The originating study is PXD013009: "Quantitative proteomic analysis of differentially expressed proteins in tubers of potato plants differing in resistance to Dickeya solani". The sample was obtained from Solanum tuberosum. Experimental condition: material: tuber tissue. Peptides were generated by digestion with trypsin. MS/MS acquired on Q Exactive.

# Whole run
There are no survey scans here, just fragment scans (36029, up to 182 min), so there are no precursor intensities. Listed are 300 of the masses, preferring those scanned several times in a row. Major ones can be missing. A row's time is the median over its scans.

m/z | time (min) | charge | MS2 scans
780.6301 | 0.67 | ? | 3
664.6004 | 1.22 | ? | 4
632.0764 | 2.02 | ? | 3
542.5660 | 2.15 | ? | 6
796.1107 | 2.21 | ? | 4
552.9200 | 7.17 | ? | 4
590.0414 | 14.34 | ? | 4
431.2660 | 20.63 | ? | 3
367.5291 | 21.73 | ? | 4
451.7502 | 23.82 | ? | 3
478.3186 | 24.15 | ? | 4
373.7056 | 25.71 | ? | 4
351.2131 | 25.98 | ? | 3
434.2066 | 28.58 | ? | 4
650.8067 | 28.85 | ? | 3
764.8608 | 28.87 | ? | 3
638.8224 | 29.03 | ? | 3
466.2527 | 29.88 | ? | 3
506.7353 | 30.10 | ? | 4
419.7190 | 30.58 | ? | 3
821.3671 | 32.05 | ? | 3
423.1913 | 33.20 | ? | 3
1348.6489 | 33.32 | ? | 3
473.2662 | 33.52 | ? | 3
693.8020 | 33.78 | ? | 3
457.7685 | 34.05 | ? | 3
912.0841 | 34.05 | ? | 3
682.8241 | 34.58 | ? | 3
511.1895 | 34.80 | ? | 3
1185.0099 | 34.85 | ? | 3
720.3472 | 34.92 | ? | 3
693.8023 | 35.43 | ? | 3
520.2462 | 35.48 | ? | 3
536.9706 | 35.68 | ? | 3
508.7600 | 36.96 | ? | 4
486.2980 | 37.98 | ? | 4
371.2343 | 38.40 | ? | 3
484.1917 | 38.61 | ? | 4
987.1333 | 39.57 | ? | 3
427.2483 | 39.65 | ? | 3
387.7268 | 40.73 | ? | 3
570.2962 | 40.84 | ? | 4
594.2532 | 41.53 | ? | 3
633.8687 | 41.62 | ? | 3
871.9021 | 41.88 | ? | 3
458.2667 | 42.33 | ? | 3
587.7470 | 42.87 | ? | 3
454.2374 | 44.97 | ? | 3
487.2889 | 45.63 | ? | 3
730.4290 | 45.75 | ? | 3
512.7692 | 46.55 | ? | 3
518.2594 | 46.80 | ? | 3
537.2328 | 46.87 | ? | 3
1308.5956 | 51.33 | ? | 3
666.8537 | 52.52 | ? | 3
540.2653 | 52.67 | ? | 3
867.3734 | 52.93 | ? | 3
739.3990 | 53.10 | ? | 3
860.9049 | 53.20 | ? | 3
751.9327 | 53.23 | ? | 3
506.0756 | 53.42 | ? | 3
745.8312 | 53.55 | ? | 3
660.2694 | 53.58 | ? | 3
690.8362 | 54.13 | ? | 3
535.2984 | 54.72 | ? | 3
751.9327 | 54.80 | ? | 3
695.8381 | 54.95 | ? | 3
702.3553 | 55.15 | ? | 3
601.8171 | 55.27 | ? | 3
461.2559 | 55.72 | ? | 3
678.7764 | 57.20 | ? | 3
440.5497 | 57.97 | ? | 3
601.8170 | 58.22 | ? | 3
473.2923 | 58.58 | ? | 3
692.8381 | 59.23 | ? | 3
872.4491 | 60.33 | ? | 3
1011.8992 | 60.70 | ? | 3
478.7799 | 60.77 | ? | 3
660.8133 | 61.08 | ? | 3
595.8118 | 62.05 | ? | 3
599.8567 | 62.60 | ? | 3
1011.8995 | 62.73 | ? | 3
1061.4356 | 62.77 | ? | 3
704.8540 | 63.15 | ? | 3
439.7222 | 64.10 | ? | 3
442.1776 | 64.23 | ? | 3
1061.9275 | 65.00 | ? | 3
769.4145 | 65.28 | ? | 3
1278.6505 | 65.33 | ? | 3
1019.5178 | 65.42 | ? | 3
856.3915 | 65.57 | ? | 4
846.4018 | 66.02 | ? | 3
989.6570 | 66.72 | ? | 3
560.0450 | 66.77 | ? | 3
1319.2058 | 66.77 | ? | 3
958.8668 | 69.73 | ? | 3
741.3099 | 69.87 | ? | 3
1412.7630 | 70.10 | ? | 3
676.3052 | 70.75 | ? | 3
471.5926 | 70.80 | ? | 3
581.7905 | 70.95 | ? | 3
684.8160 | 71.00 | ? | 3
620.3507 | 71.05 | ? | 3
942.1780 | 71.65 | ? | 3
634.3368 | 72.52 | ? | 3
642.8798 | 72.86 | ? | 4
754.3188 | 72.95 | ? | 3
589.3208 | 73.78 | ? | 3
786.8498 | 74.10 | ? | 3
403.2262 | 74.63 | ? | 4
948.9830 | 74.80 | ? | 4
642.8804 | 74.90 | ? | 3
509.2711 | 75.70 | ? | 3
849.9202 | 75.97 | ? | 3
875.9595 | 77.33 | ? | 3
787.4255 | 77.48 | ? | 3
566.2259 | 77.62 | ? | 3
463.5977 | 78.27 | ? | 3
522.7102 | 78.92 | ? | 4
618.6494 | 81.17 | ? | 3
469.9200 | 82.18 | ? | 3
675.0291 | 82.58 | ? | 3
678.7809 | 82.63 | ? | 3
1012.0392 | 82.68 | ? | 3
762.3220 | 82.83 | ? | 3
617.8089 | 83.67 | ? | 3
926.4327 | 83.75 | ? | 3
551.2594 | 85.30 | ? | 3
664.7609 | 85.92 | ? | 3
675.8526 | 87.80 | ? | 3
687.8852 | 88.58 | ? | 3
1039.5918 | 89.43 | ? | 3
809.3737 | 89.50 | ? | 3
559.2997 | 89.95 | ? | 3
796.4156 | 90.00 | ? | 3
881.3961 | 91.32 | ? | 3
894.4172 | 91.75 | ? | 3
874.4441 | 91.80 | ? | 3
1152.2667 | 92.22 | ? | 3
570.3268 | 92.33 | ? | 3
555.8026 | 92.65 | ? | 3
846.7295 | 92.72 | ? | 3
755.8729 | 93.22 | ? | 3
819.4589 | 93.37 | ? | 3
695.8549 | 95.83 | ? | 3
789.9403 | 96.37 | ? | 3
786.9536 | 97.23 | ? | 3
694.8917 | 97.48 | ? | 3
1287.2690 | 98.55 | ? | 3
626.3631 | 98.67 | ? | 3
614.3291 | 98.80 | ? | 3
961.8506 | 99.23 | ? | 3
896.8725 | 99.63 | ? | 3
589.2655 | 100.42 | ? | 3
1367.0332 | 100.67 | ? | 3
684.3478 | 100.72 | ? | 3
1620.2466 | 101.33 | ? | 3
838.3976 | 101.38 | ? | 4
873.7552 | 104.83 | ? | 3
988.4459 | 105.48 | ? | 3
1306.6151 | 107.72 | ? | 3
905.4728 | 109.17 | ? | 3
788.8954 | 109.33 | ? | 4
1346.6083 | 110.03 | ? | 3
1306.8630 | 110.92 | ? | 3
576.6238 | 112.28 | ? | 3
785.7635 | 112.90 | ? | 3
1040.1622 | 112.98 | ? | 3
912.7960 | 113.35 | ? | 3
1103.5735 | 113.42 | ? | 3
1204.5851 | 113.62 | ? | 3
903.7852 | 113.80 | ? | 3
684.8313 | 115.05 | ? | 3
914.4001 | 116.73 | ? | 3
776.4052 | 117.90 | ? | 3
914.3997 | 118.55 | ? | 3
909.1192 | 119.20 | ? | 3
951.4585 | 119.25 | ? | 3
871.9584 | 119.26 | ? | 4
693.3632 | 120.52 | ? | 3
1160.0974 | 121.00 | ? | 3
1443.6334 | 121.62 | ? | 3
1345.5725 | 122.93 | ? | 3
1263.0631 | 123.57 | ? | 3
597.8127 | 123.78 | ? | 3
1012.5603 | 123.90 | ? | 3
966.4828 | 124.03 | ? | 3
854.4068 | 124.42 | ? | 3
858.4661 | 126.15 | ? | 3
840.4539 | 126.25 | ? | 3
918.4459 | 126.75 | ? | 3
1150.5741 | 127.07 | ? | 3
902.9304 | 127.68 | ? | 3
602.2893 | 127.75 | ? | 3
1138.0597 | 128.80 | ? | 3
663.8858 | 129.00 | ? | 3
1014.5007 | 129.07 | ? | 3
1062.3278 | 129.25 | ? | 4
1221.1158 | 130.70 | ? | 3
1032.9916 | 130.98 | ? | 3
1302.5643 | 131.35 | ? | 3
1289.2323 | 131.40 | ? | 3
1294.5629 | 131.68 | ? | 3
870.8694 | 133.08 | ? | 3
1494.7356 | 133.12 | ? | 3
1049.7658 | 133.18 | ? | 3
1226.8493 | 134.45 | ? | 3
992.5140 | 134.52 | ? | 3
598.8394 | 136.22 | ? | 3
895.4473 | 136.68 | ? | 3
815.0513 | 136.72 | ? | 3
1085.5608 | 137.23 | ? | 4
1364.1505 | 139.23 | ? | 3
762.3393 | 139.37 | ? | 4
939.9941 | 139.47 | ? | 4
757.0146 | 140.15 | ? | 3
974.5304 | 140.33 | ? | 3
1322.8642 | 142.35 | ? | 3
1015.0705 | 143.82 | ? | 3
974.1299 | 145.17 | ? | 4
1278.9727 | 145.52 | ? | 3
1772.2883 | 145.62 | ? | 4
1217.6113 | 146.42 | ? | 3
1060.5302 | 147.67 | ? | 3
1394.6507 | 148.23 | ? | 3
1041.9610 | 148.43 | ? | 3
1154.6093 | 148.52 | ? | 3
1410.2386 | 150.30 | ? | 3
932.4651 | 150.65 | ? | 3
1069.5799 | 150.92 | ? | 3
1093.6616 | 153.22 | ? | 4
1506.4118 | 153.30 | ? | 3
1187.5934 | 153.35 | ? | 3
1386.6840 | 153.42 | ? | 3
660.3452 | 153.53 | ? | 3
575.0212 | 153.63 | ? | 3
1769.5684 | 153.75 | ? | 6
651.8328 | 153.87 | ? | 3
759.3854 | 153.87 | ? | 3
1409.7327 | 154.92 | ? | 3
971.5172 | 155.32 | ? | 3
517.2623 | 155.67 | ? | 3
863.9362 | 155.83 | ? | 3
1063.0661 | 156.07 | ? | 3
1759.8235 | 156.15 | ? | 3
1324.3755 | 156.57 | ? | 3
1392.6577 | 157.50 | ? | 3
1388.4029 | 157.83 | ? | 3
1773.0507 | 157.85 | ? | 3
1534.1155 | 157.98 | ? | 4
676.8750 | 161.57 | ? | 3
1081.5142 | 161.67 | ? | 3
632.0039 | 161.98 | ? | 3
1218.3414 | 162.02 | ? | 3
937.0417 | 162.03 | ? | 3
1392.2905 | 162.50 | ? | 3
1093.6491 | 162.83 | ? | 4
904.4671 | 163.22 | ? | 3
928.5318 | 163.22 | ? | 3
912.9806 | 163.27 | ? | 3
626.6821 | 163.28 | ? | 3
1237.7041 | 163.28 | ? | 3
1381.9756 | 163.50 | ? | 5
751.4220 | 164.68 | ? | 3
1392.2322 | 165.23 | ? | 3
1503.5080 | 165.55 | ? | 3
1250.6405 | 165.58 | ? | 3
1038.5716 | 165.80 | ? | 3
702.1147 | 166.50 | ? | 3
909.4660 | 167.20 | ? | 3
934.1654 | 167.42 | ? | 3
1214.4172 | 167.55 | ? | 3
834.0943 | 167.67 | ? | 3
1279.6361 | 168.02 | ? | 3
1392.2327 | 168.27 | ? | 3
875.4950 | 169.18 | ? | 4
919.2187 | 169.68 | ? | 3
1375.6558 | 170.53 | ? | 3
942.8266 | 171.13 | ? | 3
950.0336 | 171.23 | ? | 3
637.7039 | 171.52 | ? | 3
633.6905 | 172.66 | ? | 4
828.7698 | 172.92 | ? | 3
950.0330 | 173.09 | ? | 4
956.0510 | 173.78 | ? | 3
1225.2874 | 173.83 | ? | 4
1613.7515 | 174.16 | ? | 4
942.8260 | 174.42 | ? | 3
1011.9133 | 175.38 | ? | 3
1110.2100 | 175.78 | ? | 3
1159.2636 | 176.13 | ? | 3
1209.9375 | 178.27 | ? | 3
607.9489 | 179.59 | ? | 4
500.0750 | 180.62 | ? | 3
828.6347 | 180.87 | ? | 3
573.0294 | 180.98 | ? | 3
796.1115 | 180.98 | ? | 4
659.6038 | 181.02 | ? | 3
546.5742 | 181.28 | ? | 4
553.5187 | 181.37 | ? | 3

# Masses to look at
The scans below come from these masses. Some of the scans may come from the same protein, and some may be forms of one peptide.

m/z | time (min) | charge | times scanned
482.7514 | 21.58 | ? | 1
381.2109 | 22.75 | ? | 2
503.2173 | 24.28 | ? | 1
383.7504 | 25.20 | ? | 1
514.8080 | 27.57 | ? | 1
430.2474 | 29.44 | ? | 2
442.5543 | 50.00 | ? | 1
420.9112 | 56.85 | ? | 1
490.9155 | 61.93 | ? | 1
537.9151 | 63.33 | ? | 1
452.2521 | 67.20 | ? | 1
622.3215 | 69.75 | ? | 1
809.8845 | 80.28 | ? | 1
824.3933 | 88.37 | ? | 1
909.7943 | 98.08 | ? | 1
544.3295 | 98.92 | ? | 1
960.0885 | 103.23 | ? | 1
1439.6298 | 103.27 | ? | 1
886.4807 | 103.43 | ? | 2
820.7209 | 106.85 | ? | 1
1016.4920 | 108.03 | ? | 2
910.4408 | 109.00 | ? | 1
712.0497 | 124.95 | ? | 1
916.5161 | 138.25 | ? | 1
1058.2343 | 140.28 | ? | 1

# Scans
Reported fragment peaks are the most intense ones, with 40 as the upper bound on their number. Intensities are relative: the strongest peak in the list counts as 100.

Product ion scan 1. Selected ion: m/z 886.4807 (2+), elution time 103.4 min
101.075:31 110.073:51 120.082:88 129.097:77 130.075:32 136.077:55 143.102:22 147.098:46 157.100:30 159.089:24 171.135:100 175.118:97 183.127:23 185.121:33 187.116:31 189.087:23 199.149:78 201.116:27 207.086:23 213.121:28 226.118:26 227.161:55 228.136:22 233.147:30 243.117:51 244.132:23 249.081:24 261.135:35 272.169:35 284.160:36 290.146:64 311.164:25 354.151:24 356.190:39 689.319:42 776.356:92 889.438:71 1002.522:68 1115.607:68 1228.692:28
Putative peptide: STIGGQILLLSGQVDDR (prob. 0.99)
Peaks accounted for: 175.118 is y1; 290.146 is y2; 689.319 is y6; 776.356 is y7; 889.438 is y8; 1002.522 is y9; 1115.607 is y10; 1228.692 is y11; 189.087 is b2; 284.160 is b3-H2O; 228.136 is int. IGG; 356.190 is int. IGGQ

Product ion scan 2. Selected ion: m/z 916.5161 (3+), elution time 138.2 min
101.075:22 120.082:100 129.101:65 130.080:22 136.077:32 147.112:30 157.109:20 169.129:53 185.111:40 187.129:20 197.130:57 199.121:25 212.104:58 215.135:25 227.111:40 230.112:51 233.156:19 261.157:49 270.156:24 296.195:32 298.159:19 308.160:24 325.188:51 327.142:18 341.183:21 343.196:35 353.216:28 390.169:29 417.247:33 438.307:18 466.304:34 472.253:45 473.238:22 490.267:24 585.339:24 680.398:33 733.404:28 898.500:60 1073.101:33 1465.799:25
Putative peptide: QTIFLPVVGLVDPDNLKPGDLVGVNK (prob. 0.90)
Peaks accounted for: 147.112 is y1; 261.157 is y2; 417.247 is y4; 898.500 is y9; 1465.799 is y14; 733.404 is y14^2; 1073.101 is y21^2; 230.112 is b2; 343.196 is b3; 490.267 is b4; 129.101 is y1-H2O; 212.104 is b2-H2O; 325.188 is b3-H2O; 472.253 is b4-H2O; 473.238 is b4-NH3; 585.339 is b5-H2O; 197.130 is int. PV; 296.195 is int. PVV; 353.216 is int. PVVG; 466.304 is int. PVVGL; 120.082 is Imm-F

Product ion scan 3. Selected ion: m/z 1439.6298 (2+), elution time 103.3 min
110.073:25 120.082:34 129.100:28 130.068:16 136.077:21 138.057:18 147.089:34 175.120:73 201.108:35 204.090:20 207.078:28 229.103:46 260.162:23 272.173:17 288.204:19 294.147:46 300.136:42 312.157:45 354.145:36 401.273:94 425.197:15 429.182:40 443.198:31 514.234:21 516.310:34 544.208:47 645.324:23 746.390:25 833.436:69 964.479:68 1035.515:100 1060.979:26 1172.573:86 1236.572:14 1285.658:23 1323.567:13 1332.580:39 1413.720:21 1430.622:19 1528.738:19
Putative peptide: [Acetyl]-ATPMAEDSNFEDDQLHAMSTEDIIR (prob. 0.99)
Peaks accounted for: 175.120 is y1; 288.204 is y2; 516.310 is y4; 833.436 is y7; 964.479 is y8; 1035.515 is y9; 1172.573 is y10; 1285.658 is y11; 1413.720 is y12; 1528.738 is y13; 1060.979 is y18^2; 1332.580 is y23^2; 312.157 is b3; 443.198 is b4; 514.234 is b5; 1323.567 is y23-H2O^2; 294.147 is b3-H2O; 1430.622 is prec-H2O^2; 201.108 is int. PM-CO; 229.103 is int. PM; 300.136 is int. PMA; 429.182 is int. PMAE; 544.208 is int. PMAED; 110.073 is Imm-H; 120.082 is Imm-F

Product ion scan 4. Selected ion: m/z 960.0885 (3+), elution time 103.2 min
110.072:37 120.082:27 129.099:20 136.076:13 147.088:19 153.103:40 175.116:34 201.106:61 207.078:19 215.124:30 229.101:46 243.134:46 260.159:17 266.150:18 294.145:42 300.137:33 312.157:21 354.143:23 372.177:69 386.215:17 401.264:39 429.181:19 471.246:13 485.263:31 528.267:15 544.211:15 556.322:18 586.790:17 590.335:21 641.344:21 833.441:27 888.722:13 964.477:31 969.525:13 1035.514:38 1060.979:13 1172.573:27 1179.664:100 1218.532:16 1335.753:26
Same neutral mass as scan 3, at another charge and at about the same time. Shared peaks include scan 3's b3, y1, y7, y8, y9, y10 and y18^2.
Putative peptide: [Acetyl]-ATPMAEDSNFEDDQLHAMSTEDIIR (prob. 0.90)
Peaks accounted for: 175.116 is y1; 833.441 is y7; 964.477 is y8; 1035.514 is y9; 1172.573 is y10; 586.790 is y10^2; 1060.979 is y18^2; 1218.532 is y21^2; 888.722 is y23^3; 312.157 is b3; 294.145 is b3-H2O; 300.137 is int. PMA; 429.181 is int. PMAE; 471.246 is int. EDII; 544.211 is int. PMAED; 110.072 is Imm-H; 120.082 is Imm-F

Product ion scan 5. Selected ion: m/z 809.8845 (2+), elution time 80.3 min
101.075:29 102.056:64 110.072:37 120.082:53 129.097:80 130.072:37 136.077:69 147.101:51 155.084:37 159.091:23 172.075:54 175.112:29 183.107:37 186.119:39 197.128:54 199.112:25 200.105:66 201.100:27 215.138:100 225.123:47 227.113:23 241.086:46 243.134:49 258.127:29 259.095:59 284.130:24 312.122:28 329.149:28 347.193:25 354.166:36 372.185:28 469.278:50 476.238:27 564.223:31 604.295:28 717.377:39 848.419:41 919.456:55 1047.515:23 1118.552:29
Putative peptide: ELEEAQAMLQEAEK (prob. 0.99)
Peaks accounted for: 347.193 is y3; 476.238 is y4; 604.295 is y5; 717.377 is y6; 848.419 is y7; 919.456 is y8; 1047.515 is y9; 1118.552 is y10; 243.134 is b2; 225.123 is b2-H2O; 354.166 is b3-H2O; 102.056 is a1; 215.138 is a2; 329.149 is int. EAQ

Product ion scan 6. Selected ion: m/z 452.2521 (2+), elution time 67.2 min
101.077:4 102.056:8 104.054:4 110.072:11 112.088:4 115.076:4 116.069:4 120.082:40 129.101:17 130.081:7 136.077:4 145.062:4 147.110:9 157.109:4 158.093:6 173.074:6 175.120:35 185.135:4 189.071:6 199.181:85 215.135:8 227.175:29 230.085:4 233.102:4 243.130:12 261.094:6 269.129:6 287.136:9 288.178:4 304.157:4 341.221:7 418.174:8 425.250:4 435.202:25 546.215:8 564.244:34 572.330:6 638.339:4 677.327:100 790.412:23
Putative peptide: LLLEMER (prob. 0.98)
Peaks accounted for: 175.120 is y1; 435.202 is y3; 564.244 is y4; 677.327 is y5; 790.412 is y6; 227.175 is b2; 157.109 is y1-H2O; 158.093 is y1-NH3; 287.136 is y2-NH3; 418.174 is y3-NH3; 199.181 is a2; 102.056 is Imm-E; 104.054 is Imm-M; 112.088 is Imm-R-NH3

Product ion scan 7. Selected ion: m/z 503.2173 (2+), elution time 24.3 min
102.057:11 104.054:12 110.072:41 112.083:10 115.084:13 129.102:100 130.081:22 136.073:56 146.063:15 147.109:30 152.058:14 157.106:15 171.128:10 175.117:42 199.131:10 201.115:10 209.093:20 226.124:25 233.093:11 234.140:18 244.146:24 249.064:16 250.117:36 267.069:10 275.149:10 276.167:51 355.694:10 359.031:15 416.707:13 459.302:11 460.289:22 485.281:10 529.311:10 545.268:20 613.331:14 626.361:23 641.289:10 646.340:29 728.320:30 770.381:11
Putative peptide: NYSSYDTR (prob. 0.70)
Peaks accounted for: 175.117 is y1; 276.167 is y2; 641.289 is y5; 728.320 is y6; 250.117 is a2; 136.073 is Imm-Y

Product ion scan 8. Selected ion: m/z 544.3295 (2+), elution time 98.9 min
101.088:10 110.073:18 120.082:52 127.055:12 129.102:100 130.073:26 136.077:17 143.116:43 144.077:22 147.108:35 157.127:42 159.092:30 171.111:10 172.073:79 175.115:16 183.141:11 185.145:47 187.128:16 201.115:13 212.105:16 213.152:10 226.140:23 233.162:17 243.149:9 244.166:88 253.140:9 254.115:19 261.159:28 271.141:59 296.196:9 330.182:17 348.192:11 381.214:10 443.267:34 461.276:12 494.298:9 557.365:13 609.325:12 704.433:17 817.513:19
Putative peptide: NGVLFISIPK (prob. 0.99)
Peaks accounted for: 244.166 is y2; 557.365 is y5; 704.433 is y6; 817.513 is y7; 172.073 is b2; 271.141 is b3; 129.102 is y1-H2O; 254.115 is b3-NH3; 144.077 is a2; 243.149 is a3; 330.182 is int. FIS-H2O; 348.192 is int. FIS; 461.276 is int. LFIS; 120.082 is Imm-F

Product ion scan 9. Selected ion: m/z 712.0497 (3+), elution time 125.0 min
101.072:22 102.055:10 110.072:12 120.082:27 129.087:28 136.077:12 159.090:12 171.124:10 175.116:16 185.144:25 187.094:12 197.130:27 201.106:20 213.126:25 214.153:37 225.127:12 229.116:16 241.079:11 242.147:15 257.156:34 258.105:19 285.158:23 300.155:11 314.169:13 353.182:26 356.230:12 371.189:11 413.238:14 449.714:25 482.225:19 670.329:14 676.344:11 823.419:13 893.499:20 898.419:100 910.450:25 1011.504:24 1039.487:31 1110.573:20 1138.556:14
Putative peptide: QIQELVEAIVLPMTHQER (prob. 0.90)
Peaks accounted for: 670.329 is y5; 898.419 is y7; 449.714 is y7^2; 1011.504 is y8; 1110.573 is y9; 242.147 is b2; 353.182 is b3-NH3; 482.225 is b4-NH3; 823.419 is b7-NH3; 101.072 is a1; 214.153 is a2; 300.155 is int. VEA; 314.169 is int. EAI; 413.238 is int. LVEA; 102.055 is Imm-E; 110.072 is Imm-H

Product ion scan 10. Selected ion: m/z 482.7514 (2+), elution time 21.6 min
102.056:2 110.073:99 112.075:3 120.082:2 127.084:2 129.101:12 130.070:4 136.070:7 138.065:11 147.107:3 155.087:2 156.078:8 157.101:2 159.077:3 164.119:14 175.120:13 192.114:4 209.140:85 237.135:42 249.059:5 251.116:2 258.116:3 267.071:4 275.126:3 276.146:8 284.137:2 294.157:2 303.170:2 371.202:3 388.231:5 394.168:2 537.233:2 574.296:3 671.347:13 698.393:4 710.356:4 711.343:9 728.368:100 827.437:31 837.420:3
Putative peptide: HVGPGENVR (prob. 0.99)
Peaks accounted for: 175.120 is y1; 388.231 is y3; 574.296 is y5; 671.347 is y6; 728.368 is y7; 827.437 is y8; 237.135 is b2; 294.157 is b3; 371.202 is y3-NH3; 710.356 is y7-H2O; 711.343 is y7-NH3; 276.146 is b3-H2O; 209.140 is a2; 102.056 is Imm-E; 110.073 is Imm-H

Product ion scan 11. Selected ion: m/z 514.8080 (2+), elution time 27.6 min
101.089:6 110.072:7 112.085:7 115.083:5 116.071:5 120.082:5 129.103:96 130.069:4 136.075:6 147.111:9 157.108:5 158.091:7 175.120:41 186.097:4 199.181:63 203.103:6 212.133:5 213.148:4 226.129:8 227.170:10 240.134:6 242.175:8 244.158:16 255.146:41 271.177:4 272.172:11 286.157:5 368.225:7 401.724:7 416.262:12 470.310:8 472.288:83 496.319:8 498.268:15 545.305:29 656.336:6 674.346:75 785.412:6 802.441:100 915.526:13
Putative peptide: IIKEELQR (prob. 0.99)
Peaks accounted for: 175.120 is y1; 416.262 is y3; 545.305 is y4; 674.346 is y5; 802.441 is y6; 401.724 is y6^2; 915.526 is y7; 157.108 is y1-H2O; 158.091 is y1-NH3; 656.336 is y5-H2O; 785.412 is y6-NH3; 199.181 is a2; 112.085 is Imm-R-NH3

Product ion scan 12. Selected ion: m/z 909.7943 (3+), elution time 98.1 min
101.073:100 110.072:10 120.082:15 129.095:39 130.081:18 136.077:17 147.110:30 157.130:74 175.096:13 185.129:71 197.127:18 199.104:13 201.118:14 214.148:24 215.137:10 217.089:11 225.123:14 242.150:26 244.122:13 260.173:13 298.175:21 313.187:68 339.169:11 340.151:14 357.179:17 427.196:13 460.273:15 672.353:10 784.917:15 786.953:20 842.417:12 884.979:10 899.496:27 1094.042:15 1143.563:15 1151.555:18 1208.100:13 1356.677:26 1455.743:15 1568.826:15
Putative peptide: ALQLDSSEDTVLVNVEDARPDEAIK (prob. 0.99)
Peaks accounted for: 147.110 is y1; 460.273 is y4; 672.353 is y6; 899.496 is y8; 1143.563 is y10; 1356.677 is y12; 1455.743 is y13; 1568.826 is y14; 784.917 is y14^2; 884.979 is y16^2; 1094.042 is y20^2; 1151.555 is y21^2; 1208.100 is y22^2; 185.129 is b2; 313.187 is b3; 357.179 is int. QLD

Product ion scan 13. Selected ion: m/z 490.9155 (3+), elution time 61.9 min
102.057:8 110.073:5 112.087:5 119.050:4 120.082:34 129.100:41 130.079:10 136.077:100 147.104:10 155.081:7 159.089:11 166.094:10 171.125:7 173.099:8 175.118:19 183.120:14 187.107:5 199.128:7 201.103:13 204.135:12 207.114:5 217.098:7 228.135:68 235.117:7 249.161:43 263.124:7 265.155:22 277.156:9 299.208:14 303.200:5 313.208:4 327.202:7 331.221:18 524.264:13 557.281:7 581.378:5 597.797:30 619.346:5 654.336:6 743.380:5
Putative peptide: YLFSAESVAGDRR (prob. 0.90)
Peaks accounted for: 175.118 is y1; 331.221 is y2; 524.264 is y10^2; 597.797 is y11^2; 654.336 is y12^2; 277.156 is b2; 313.208 is y2-H2O; 557.281 is y5-NH3; 743.380 is y7-NH3; 249.161 is a2; 187.107 is int. SV; 228.135 is int. VAG; 102.057 is Imm-E; 112.087 is Imm-R-NH3; 120.082 is Imm-F; 136.077 is Imm-Y

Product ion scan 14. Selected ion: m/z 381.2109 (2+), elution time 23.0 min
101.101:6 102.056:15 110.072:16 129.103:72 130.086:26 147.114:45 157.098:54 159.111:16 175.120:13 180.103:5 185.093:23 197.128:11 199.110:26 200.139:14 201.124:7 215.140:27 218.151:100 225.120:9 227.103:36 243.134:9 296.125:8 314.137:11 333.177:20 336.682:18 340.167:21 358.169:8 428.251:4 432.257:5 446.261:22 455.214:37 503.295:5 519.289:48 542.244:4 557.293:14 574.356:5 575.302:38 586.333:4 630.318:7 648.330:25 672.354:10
Putative peptide: IESGSIR (prob. 0.75); LESAVSR (prob. 0.20)
Peaks accounted for (best match): 175.120 is y1; 432.257 is y4; 519.289 is y5; 648.330 is y6; 243.134 is b2; 630.318 is y6-H2O; 215.140 is a2; 102.056 is Imm-E

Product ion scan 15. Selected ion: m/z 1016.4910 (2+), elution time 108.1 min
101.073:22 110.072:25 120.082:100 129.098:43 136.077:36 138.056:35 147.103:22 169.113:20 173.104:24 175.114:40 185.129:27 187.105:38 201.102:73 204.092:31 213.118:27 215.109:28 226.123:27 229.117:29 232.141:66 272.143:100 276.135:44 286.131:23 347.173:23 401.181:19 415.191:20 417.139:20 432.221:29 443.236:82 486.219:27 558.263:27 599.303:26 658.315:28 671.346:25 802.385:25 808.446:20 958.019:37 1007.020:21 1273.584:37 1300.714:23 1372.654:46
Putative peptide: EAAFQIVNDELMLDGNPR (prob. 0.90)
Peaks accounted for: 443.236 is y4; 558.263 is y5; 671.346 is y6; 802.385 is y7; 1273.584 is y11; 1372.654 is y12; 401.181 is b4-H2O; 347.173 is int. AFQ; 120.082 is Imm-F

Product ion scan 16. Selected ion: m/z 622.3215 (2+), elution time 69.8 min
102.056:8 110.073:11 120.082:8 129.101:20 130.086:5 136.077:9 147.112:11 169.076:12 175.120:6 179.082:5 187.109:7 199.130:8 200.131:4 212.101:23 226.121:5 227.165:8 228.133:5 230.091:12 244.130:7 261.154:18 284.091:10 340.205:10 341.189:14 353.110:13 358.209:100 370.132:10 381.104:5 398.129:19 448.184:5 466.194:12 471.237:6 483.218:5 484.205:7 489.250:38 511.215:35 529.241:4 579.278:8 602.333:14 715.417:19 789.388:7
Putative peptide: EGDNLLIMPNK (prob. 0.99)
Peaks accounted for: 147.112 is y1; 261.154 is y2; 358.209 is y3; 489.250 is y4; 602.333 is y5; 715.417 is y6; 129.101 is y1-H2O; 130.086 is y1-NH3; 244.130 is y2-NH3; 471.237 is y4-H2O; 284.091 is b3-H2O; 398.129 is b4-H2O; 511.215 is b5-H2O; 102.056 is a1; 212.101 is int. PN; 228.133 is int. NL

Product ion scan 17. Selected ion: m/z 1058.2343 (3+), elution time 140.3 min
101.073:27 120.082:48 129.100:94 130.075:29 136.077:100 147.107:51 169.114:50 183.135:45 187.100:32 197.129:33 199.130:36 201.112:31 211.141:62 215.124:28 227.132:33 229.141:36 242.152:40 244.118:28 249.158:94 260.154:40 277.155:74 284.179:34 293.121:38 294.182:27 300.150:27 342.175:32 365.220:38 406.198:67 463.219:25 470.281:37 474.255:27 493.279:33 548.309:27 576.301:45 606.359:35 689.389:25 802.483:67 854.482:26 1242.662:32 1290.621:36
Putative peptide: LYELGLPLMKPSSIIQVDEDEPVLQAFK (prob. 0.90)
Peaks accounted for: 294.182 is y2; 365.220 is y3; 493.279 is y4; 606.359 is y5; 802.483 is y7; 1290.621 is y11; 1242.662 is y22^2; 277.155 is b2; 406.198 is b3; 576.301 is b5; 689.389 is b6; 249.158 is a2; 548.309 is a5; 197.129 is int. PV; 242.152 is int. IQ; 463.219 is int. YELG; 470.281 is int. PLMK; 120.082 is Imm-F; 136.077 is Imm-Y

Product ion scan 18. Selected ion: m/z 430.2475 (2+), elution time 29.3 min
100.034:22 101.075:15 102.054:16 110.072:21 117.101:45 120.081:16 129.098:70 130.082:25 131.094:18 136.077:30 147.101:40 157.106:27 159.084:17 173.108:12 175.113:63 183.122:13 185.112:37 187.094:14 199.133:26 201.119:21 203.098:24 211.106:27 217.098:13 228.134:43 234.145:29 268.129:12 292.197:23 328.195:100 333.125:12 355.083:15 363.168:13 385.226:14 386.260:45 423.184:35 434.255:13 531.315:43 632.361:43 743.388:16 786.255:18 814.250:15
Putative peptide: VQTPSISK (prob. 0.98)
Peaks accounted for: 234.145 is y2; 434.255 is y4; 531.315 is y5; 632.361 is y6; 228.134 is b2; 743.388 is y7-NH3; 211.106 is b2-NH3

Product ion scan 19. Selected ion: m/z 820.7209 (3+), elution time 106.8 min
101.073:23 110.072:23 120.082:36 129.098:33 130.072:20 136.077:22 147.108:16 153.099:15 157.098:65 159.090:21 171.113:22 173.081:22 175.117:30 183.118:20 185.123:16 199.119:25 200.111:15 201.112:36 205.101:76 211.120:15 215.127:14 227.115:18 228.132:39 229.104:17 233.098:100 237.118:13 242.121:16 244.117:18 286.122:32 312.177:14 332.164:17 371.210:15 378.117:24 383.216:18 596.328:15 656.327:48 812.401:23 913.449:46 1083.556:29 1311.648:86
Putative peptide: TMVQAQDC[Methylthio]LLPMGITSENVAHR (prob. 0.90)
Peaks accounted for: 175.117 is y1; 312.177 is y2; 383.216 is y3; 596.328 is y5; 812.401 is y7; 913.449 is y8; 1083.556 is y10; 1311.648 is y12; 656.327 is y12^2; 233.098 is b2; 332.164 is b3; 205.101 is a2; 171.113 is int. GI; 228.132 is int. VQ; 286.122 is int. PMG; 378.117 is int. DC[Methylthio]L; 110.072 is Imm-H

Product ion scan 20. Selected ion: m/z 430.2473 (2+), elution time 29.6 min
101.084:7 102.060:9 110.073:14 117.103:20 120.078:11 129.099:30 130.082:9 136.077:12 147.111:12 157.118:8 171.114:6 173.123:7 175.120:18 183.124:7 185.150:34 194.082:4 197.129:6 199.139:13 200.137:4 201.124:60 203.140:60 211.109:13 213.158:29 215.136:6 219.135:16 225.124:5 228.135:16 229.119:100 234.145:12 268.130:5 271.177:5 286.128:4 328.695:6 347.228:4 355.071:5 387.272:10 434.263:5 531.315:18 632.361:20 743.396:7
Same precursor as scan 18 and at about the same time. The peaks in common include scan 18's b2, y2, y4, y5 and y6.
Putative peptide: VQTPSISK (prob. 0.99)
Peaks accounted for: 147.111 is y1; 234.145 is y2; 347.228 is y3; 434.263 is y4; 531.315 is y5; 632.361 is y6; 228.135 is b2; 743.396 is y7-NH3; 211.109 is b2-NH3; 200.137 is a2

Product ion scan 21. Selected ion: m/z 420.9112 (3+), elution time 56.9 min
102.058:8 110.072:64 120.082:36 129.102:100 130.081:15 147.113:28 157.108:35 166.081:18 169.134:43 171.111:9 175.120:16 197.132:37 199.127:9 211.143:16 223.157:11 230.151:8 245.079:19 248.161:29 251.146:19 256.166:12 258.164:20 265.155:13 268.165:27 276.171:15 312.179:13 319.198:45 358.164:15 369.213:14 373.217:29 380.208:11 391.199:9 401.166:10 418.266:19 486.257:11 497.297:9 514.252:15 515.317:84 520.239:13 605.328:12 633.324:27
Putative peptide: FKDEIIPVATK (prob. 0.99)
Peaks accounted for: 147.113 is y1; 248.161 is y2; 319.198 is y3; 418.266 is y4; 515.317 is y5; 258.164 is y5^2; 276.171 is b2; 391.199 is b3; 520.239 is b4; 633.324 is b5; 129.102 is y1-H2O; 230.151 is y2-H2O; 605.328 is a5; 268.165 is int. PVA; 358.164 is int. DEI; 369.213 is int. PVAT; 486.257 is int. KDEI; 120.082 is Imm-F

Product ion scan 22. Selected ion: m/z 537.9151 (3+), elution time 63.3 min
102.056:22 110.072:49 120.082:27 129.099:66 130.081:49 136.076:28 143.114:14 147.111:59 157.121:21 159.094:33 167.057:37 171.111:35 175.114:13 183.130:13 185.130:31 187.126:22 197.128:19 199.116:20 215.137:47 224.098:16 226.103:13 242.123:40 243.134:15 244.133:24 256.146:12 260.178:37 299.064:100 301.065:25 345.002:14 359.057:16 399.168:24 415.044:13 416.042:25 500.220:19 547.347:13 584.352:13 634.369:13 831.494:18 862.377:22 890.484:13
Putative peptide: TPWDIHDDENEIK (prob. 0.90)
Peaks accounted for: 147.111 is y1; 862.377 is y7; 500.220 is b4; 171.111 is a2; 102.056 is Imm-E; 110.072 is Imm-H; 159.094 is Imm-W

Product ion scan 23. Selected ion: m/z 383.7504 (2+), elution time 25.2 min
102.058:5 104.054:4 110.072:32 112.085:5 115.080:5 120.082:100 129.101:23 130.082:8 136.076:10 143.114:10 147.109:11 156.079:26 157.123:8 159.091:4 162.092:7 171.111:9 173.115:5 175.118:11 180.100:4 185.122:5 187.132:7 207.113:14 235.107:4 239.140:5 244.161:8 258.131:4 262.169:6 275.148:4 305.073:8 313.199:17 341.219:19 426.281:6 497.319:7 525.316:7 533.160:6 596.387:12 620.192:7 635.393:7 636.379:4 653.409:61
Putative peptide: LGVRPPK (prob. 0.99)
Peaks accounted for: 244.161 is y2; 341.219 is y3; 497.319 is y4; 596.387 is y5; 653.409 is y6; 171.111 is b2; 426.281 is b4; 262.169 is b5^2; 129.101 is y1-H2O; 636.379 is y6-NH3; 313.199 is int. GVR

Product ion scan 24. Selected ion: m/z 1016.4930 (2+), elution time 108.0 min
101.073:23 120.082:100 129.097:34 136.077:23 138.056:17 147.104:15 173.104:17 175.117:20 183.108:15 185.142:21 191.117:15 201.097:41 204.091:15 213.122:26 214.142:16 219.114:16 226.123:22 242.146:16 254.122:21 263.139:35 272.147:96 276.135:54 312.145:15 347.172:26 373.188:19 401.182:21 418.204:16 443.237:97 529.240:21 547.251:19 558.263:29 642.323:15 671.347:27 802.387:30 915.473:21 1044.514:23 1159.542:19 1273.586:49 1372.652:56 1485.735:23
Same precursor as scan 15 and at about the same time. The peaks in common include that scan's y4, y5, y6, y7, y11 and y12.
Putative peptide: EAAFQIVNDELMLDGNPR (prob. 0.99)
Peaks accounted for: 175.117 is y1; 443.237 is y4; 558.263 is y5; 671.347 is y6; 802.387 is y7; 915.473 is y8; 1044.514 is y9; 1159.542 is y10; 1273.586 is y11; 1372.652 is y12; 1485.735 is y13; 547.251 is b5; 401.182 is b4-H2O; 529.240 is b5-H2O; 642.323 is b6-H2O; 191.117 is int. AF-CO; 219.114 is int. AF; 276.135 is int. FQ; 347.172 is int. AFQ; 120.082 is Imm-F

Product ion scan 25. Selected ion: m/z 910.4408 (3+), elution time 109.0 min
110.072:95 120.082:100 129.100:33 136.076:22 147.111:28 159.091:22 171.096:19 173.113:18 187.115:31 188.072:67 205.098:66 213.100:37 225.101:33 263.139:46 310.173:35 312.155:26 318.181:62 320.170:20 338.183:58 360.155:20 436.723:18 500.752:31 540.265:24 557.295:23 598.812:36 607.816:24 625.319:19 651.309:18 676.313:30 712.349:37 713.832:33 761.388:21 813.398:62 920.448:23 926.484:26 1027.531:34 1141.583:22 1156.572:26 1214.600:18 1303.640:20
Putative peptide: SLHPESPTATSGNFFETLTSSDLYK (prob. 0.90)
Peaks accounted for: 147.111 is y1; 310.173 is y2; 625.319 is y5; 712.349 is y6; 813.398 is y7; 926.484 is y8; 1027.531 is y9; 1156.572 is y10; 1303.640 is y11; 338.183 is b3; 651.309 is b6; 920.448 is b9; 713.832 is b14^2; 320.170 is b3-H2O; 110.072 is Imm-H; 120.082 is Imm-F; 136.076 is Imm-Y

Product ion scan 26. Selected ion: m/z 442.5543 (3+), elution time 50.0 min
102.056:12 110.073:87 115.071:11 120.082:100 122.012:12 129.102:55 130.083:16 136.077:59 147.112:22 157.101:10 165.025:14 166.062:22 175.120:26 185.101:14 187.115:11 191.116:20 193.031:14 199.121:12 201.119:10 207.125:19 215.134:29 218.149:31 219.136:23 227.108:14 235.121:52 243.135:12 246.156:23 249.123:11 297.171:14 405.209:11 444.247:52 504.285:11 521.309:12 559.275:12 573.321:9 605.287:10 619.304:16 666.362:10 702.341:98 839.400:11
Putative peptide: IEFPHPTEEAR (prob. 0.99)
Peaks accounted for: 175.120 is y1; 246.156 is y2; 605.287 is y5; 702.341 is y6; 839.400 is y7; 243.135 is b2; 102.056 is Imm-E; 110.073 is Imm-H; 120.082 is Imm-F

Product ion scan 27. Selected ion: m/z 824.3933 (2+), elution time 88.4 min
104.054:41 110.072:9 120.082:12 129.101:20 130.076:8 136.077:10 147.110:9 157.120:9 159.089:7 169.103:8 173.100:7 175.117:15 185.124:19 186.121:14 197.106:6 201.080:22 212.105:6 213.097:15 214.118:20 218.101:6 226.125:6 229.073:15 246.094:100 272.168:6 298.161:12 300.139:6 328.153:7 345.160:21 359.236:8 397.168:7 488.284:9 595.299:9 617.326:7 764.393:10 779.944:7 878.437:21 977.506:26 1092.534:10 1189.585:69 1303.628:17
Putative peptide: MNVNPDVNFEELAR (prob. 0.99)
Peaks accounted for: 175.117 is y1; 359.236 is y3; 488.284 is y4; 617.326 is y5; 764.393 is y6; 878.437 is y7; 977.506 is y8; 1092.534 is y9; 1189.585 is y10; 595.299 is y10^2; 1303.628 is y11; 246.094 is b2; 345.160 is b3; 212.105 is int. NP; 214.118 is int. NV; 104.054 is Imm-M; 120.082 is Imm-F

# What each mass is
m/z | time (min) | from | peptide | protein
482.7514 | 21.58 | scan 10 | HVGPGENVR | Tr-type G domain-containing protein (A0ABQ7UKV6)
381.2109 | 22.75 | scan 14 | IESGSIR (uncertain) | Tr-type G domain-containing protein (A0ABQ7UKV6), if the peptide is right
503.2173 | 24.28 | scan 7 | NYSSYDTR (uncertain) | SHSP domain-containing protein (A0ABQ7VDR3), if the peptide is right
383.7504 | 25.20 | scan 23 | LGVRPPK | 26S protease regulatory subunit 6A homolog (M1CAU1)
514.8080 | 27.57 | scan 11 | IIKEELQR | 26S protease regulatory subunit 6A homolog (M1CAU1)
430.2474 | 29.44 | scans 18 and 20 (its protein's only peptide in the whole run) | VQTPSISK | Bifunctional inhibitor/plant lipid transfer protein/seed storage helical domain-containing protein (A0ABQ7V8J0) (rests on one peptide)
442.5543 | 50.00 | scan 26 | IEFPHPTEEAR | 26S protease regulatory subunit 6A homolog (M1CAU1)
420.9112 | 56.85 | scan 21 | FKDEIIPVATK | acetyl-CoA C-acyltransferase (A0ABQ7TWZ4)
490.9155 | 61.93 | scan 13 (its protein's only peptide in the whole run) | YLFSAESVAGDRR | V-type proton ATPase subunit F (A0ABQ7VVA8) (rests on one peptide)
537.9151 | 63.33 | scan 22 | TPWDIHDDENEIK | SHSP domain-containing protein (A0ABQ7VDR3)
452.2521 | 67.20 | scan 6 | LLLEMER | Eukaryotic translation initiation factor 3 subunit A (A0ABQ7U2I0)
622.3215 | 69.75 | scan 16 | EGDNLLIMPNK | Tr-type G domain-containing protein (A0ABQ7UKV6)
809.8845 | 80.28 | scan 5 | ELEEAQAMLQEAEK | Eukaryotic translation initiation factor 3 subunit A (A0ABQ7U2I0)
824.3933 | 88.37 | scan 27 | MNVNPDVNFEELAR | 26S protease regulatory subunit 6A homolog (M1CAU1)
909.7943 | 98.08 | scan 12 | ALQLDSSEDTVLVNVEDARPDEAIK | Tr-type G domain-containing protein (A0ABQ7UKV6)
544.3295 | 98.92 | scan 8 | NGVLFISIPK | SHSP domain-containing protein (A0ABQ7VDR3)
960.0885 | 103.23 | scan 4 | [Acetyl]-ATPMAEDSNFEDDQLHAMSTEDIIR | 26S protease regulatory subunit 6A homolog (M1CAU1)
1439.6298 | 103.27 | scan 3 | [Acetyl]-ATPMAEDSNFEDDQLHAMSTEDIIR | 26S protease regulatory subunit 6A homolog (M1CAU1)
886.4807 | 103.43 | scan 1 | STIGGQILLLSGQVDDR | Tr-type G domain-containing protein (A0ABQ7UKV6)
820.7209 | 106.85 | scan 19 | TMVQAQDC[Methylthio]LLPMGITSENVAHR | acetyl-CoA C-acyltransferase (A0ABQ7TWZ4)
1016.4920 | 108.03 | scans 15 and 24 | EAAFQIVNDELMLDGNPR | Glutamate decarboxylase (M1D2B0)
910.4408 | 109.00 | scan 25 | SLHPESPTATSGNFFETLTSSDLYK | CBS domain-containing protein (A0ABQ7VEE9)
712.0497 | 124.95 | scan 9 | QIQELVEAIVLPMTHQER | 26S protease regulatory subunit 6A homolog (M1CAU1)
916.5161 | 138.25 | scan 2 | QTIFLPVVGLVDPDNLKPGDLVGVNK | 26S protease regulatory subunit 6A homolog (M1CAU1)
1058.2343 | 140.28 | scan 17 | LYELGLPLMKPSSIIQVDEDEPVLQAFK | CBS domain-containing protein (A0ABQ7VEE9)

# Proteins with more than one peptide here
- Scans 1, 10, 12 and 16: 4 peptides of Tr-type G domain-containing protein (KY290_028803, A0ABQ7UKV6). These scans cover residues 23-47, 131-147, 373-383 and 400-408 of its 548 residues. Scan 14 may belong here too.
- Scans 2, 3, 4, 9, 11, 23, 26 and 27: 7 peptides of 26S protease regulatory subunit 6A homolog (LOC102580368, M1CAU1). These scans cover residues 2-26, 37-44, 114-139, 178-195, 199-205, 336-346 and 357-370 of its 423 residues.
- Scans 5 and 6: 2 peptides of Eukaryotic translation initiation factor 3 subunit A (KY290_038600, A0ABQ7U2I0). These scans cover residues 581-587 and 628-641 of its 1259 residues.
- Scans 8 and 22: 2 peptides of SHSP domain-containing protein (KY290_018264, A0ABQ7VDR3). These scans cover residues 132-144 and 212-221 of its 233 residues. Scan 7 may belong here too.
- Scans 17 and 25: 2 peptides of CBS domain-containing protein (KY290_018489, A0ABQ7VEE9). These scans cover residues 154-178 and 258-285 of its 426 residues.
- Scans 19 and 21: 2 peptides of acetyl-CoA C-acyltransferase (KY290_037776, A0ABQ7TWZ4). These scans cover residues 187-208 and 236-246 of its 465 residues.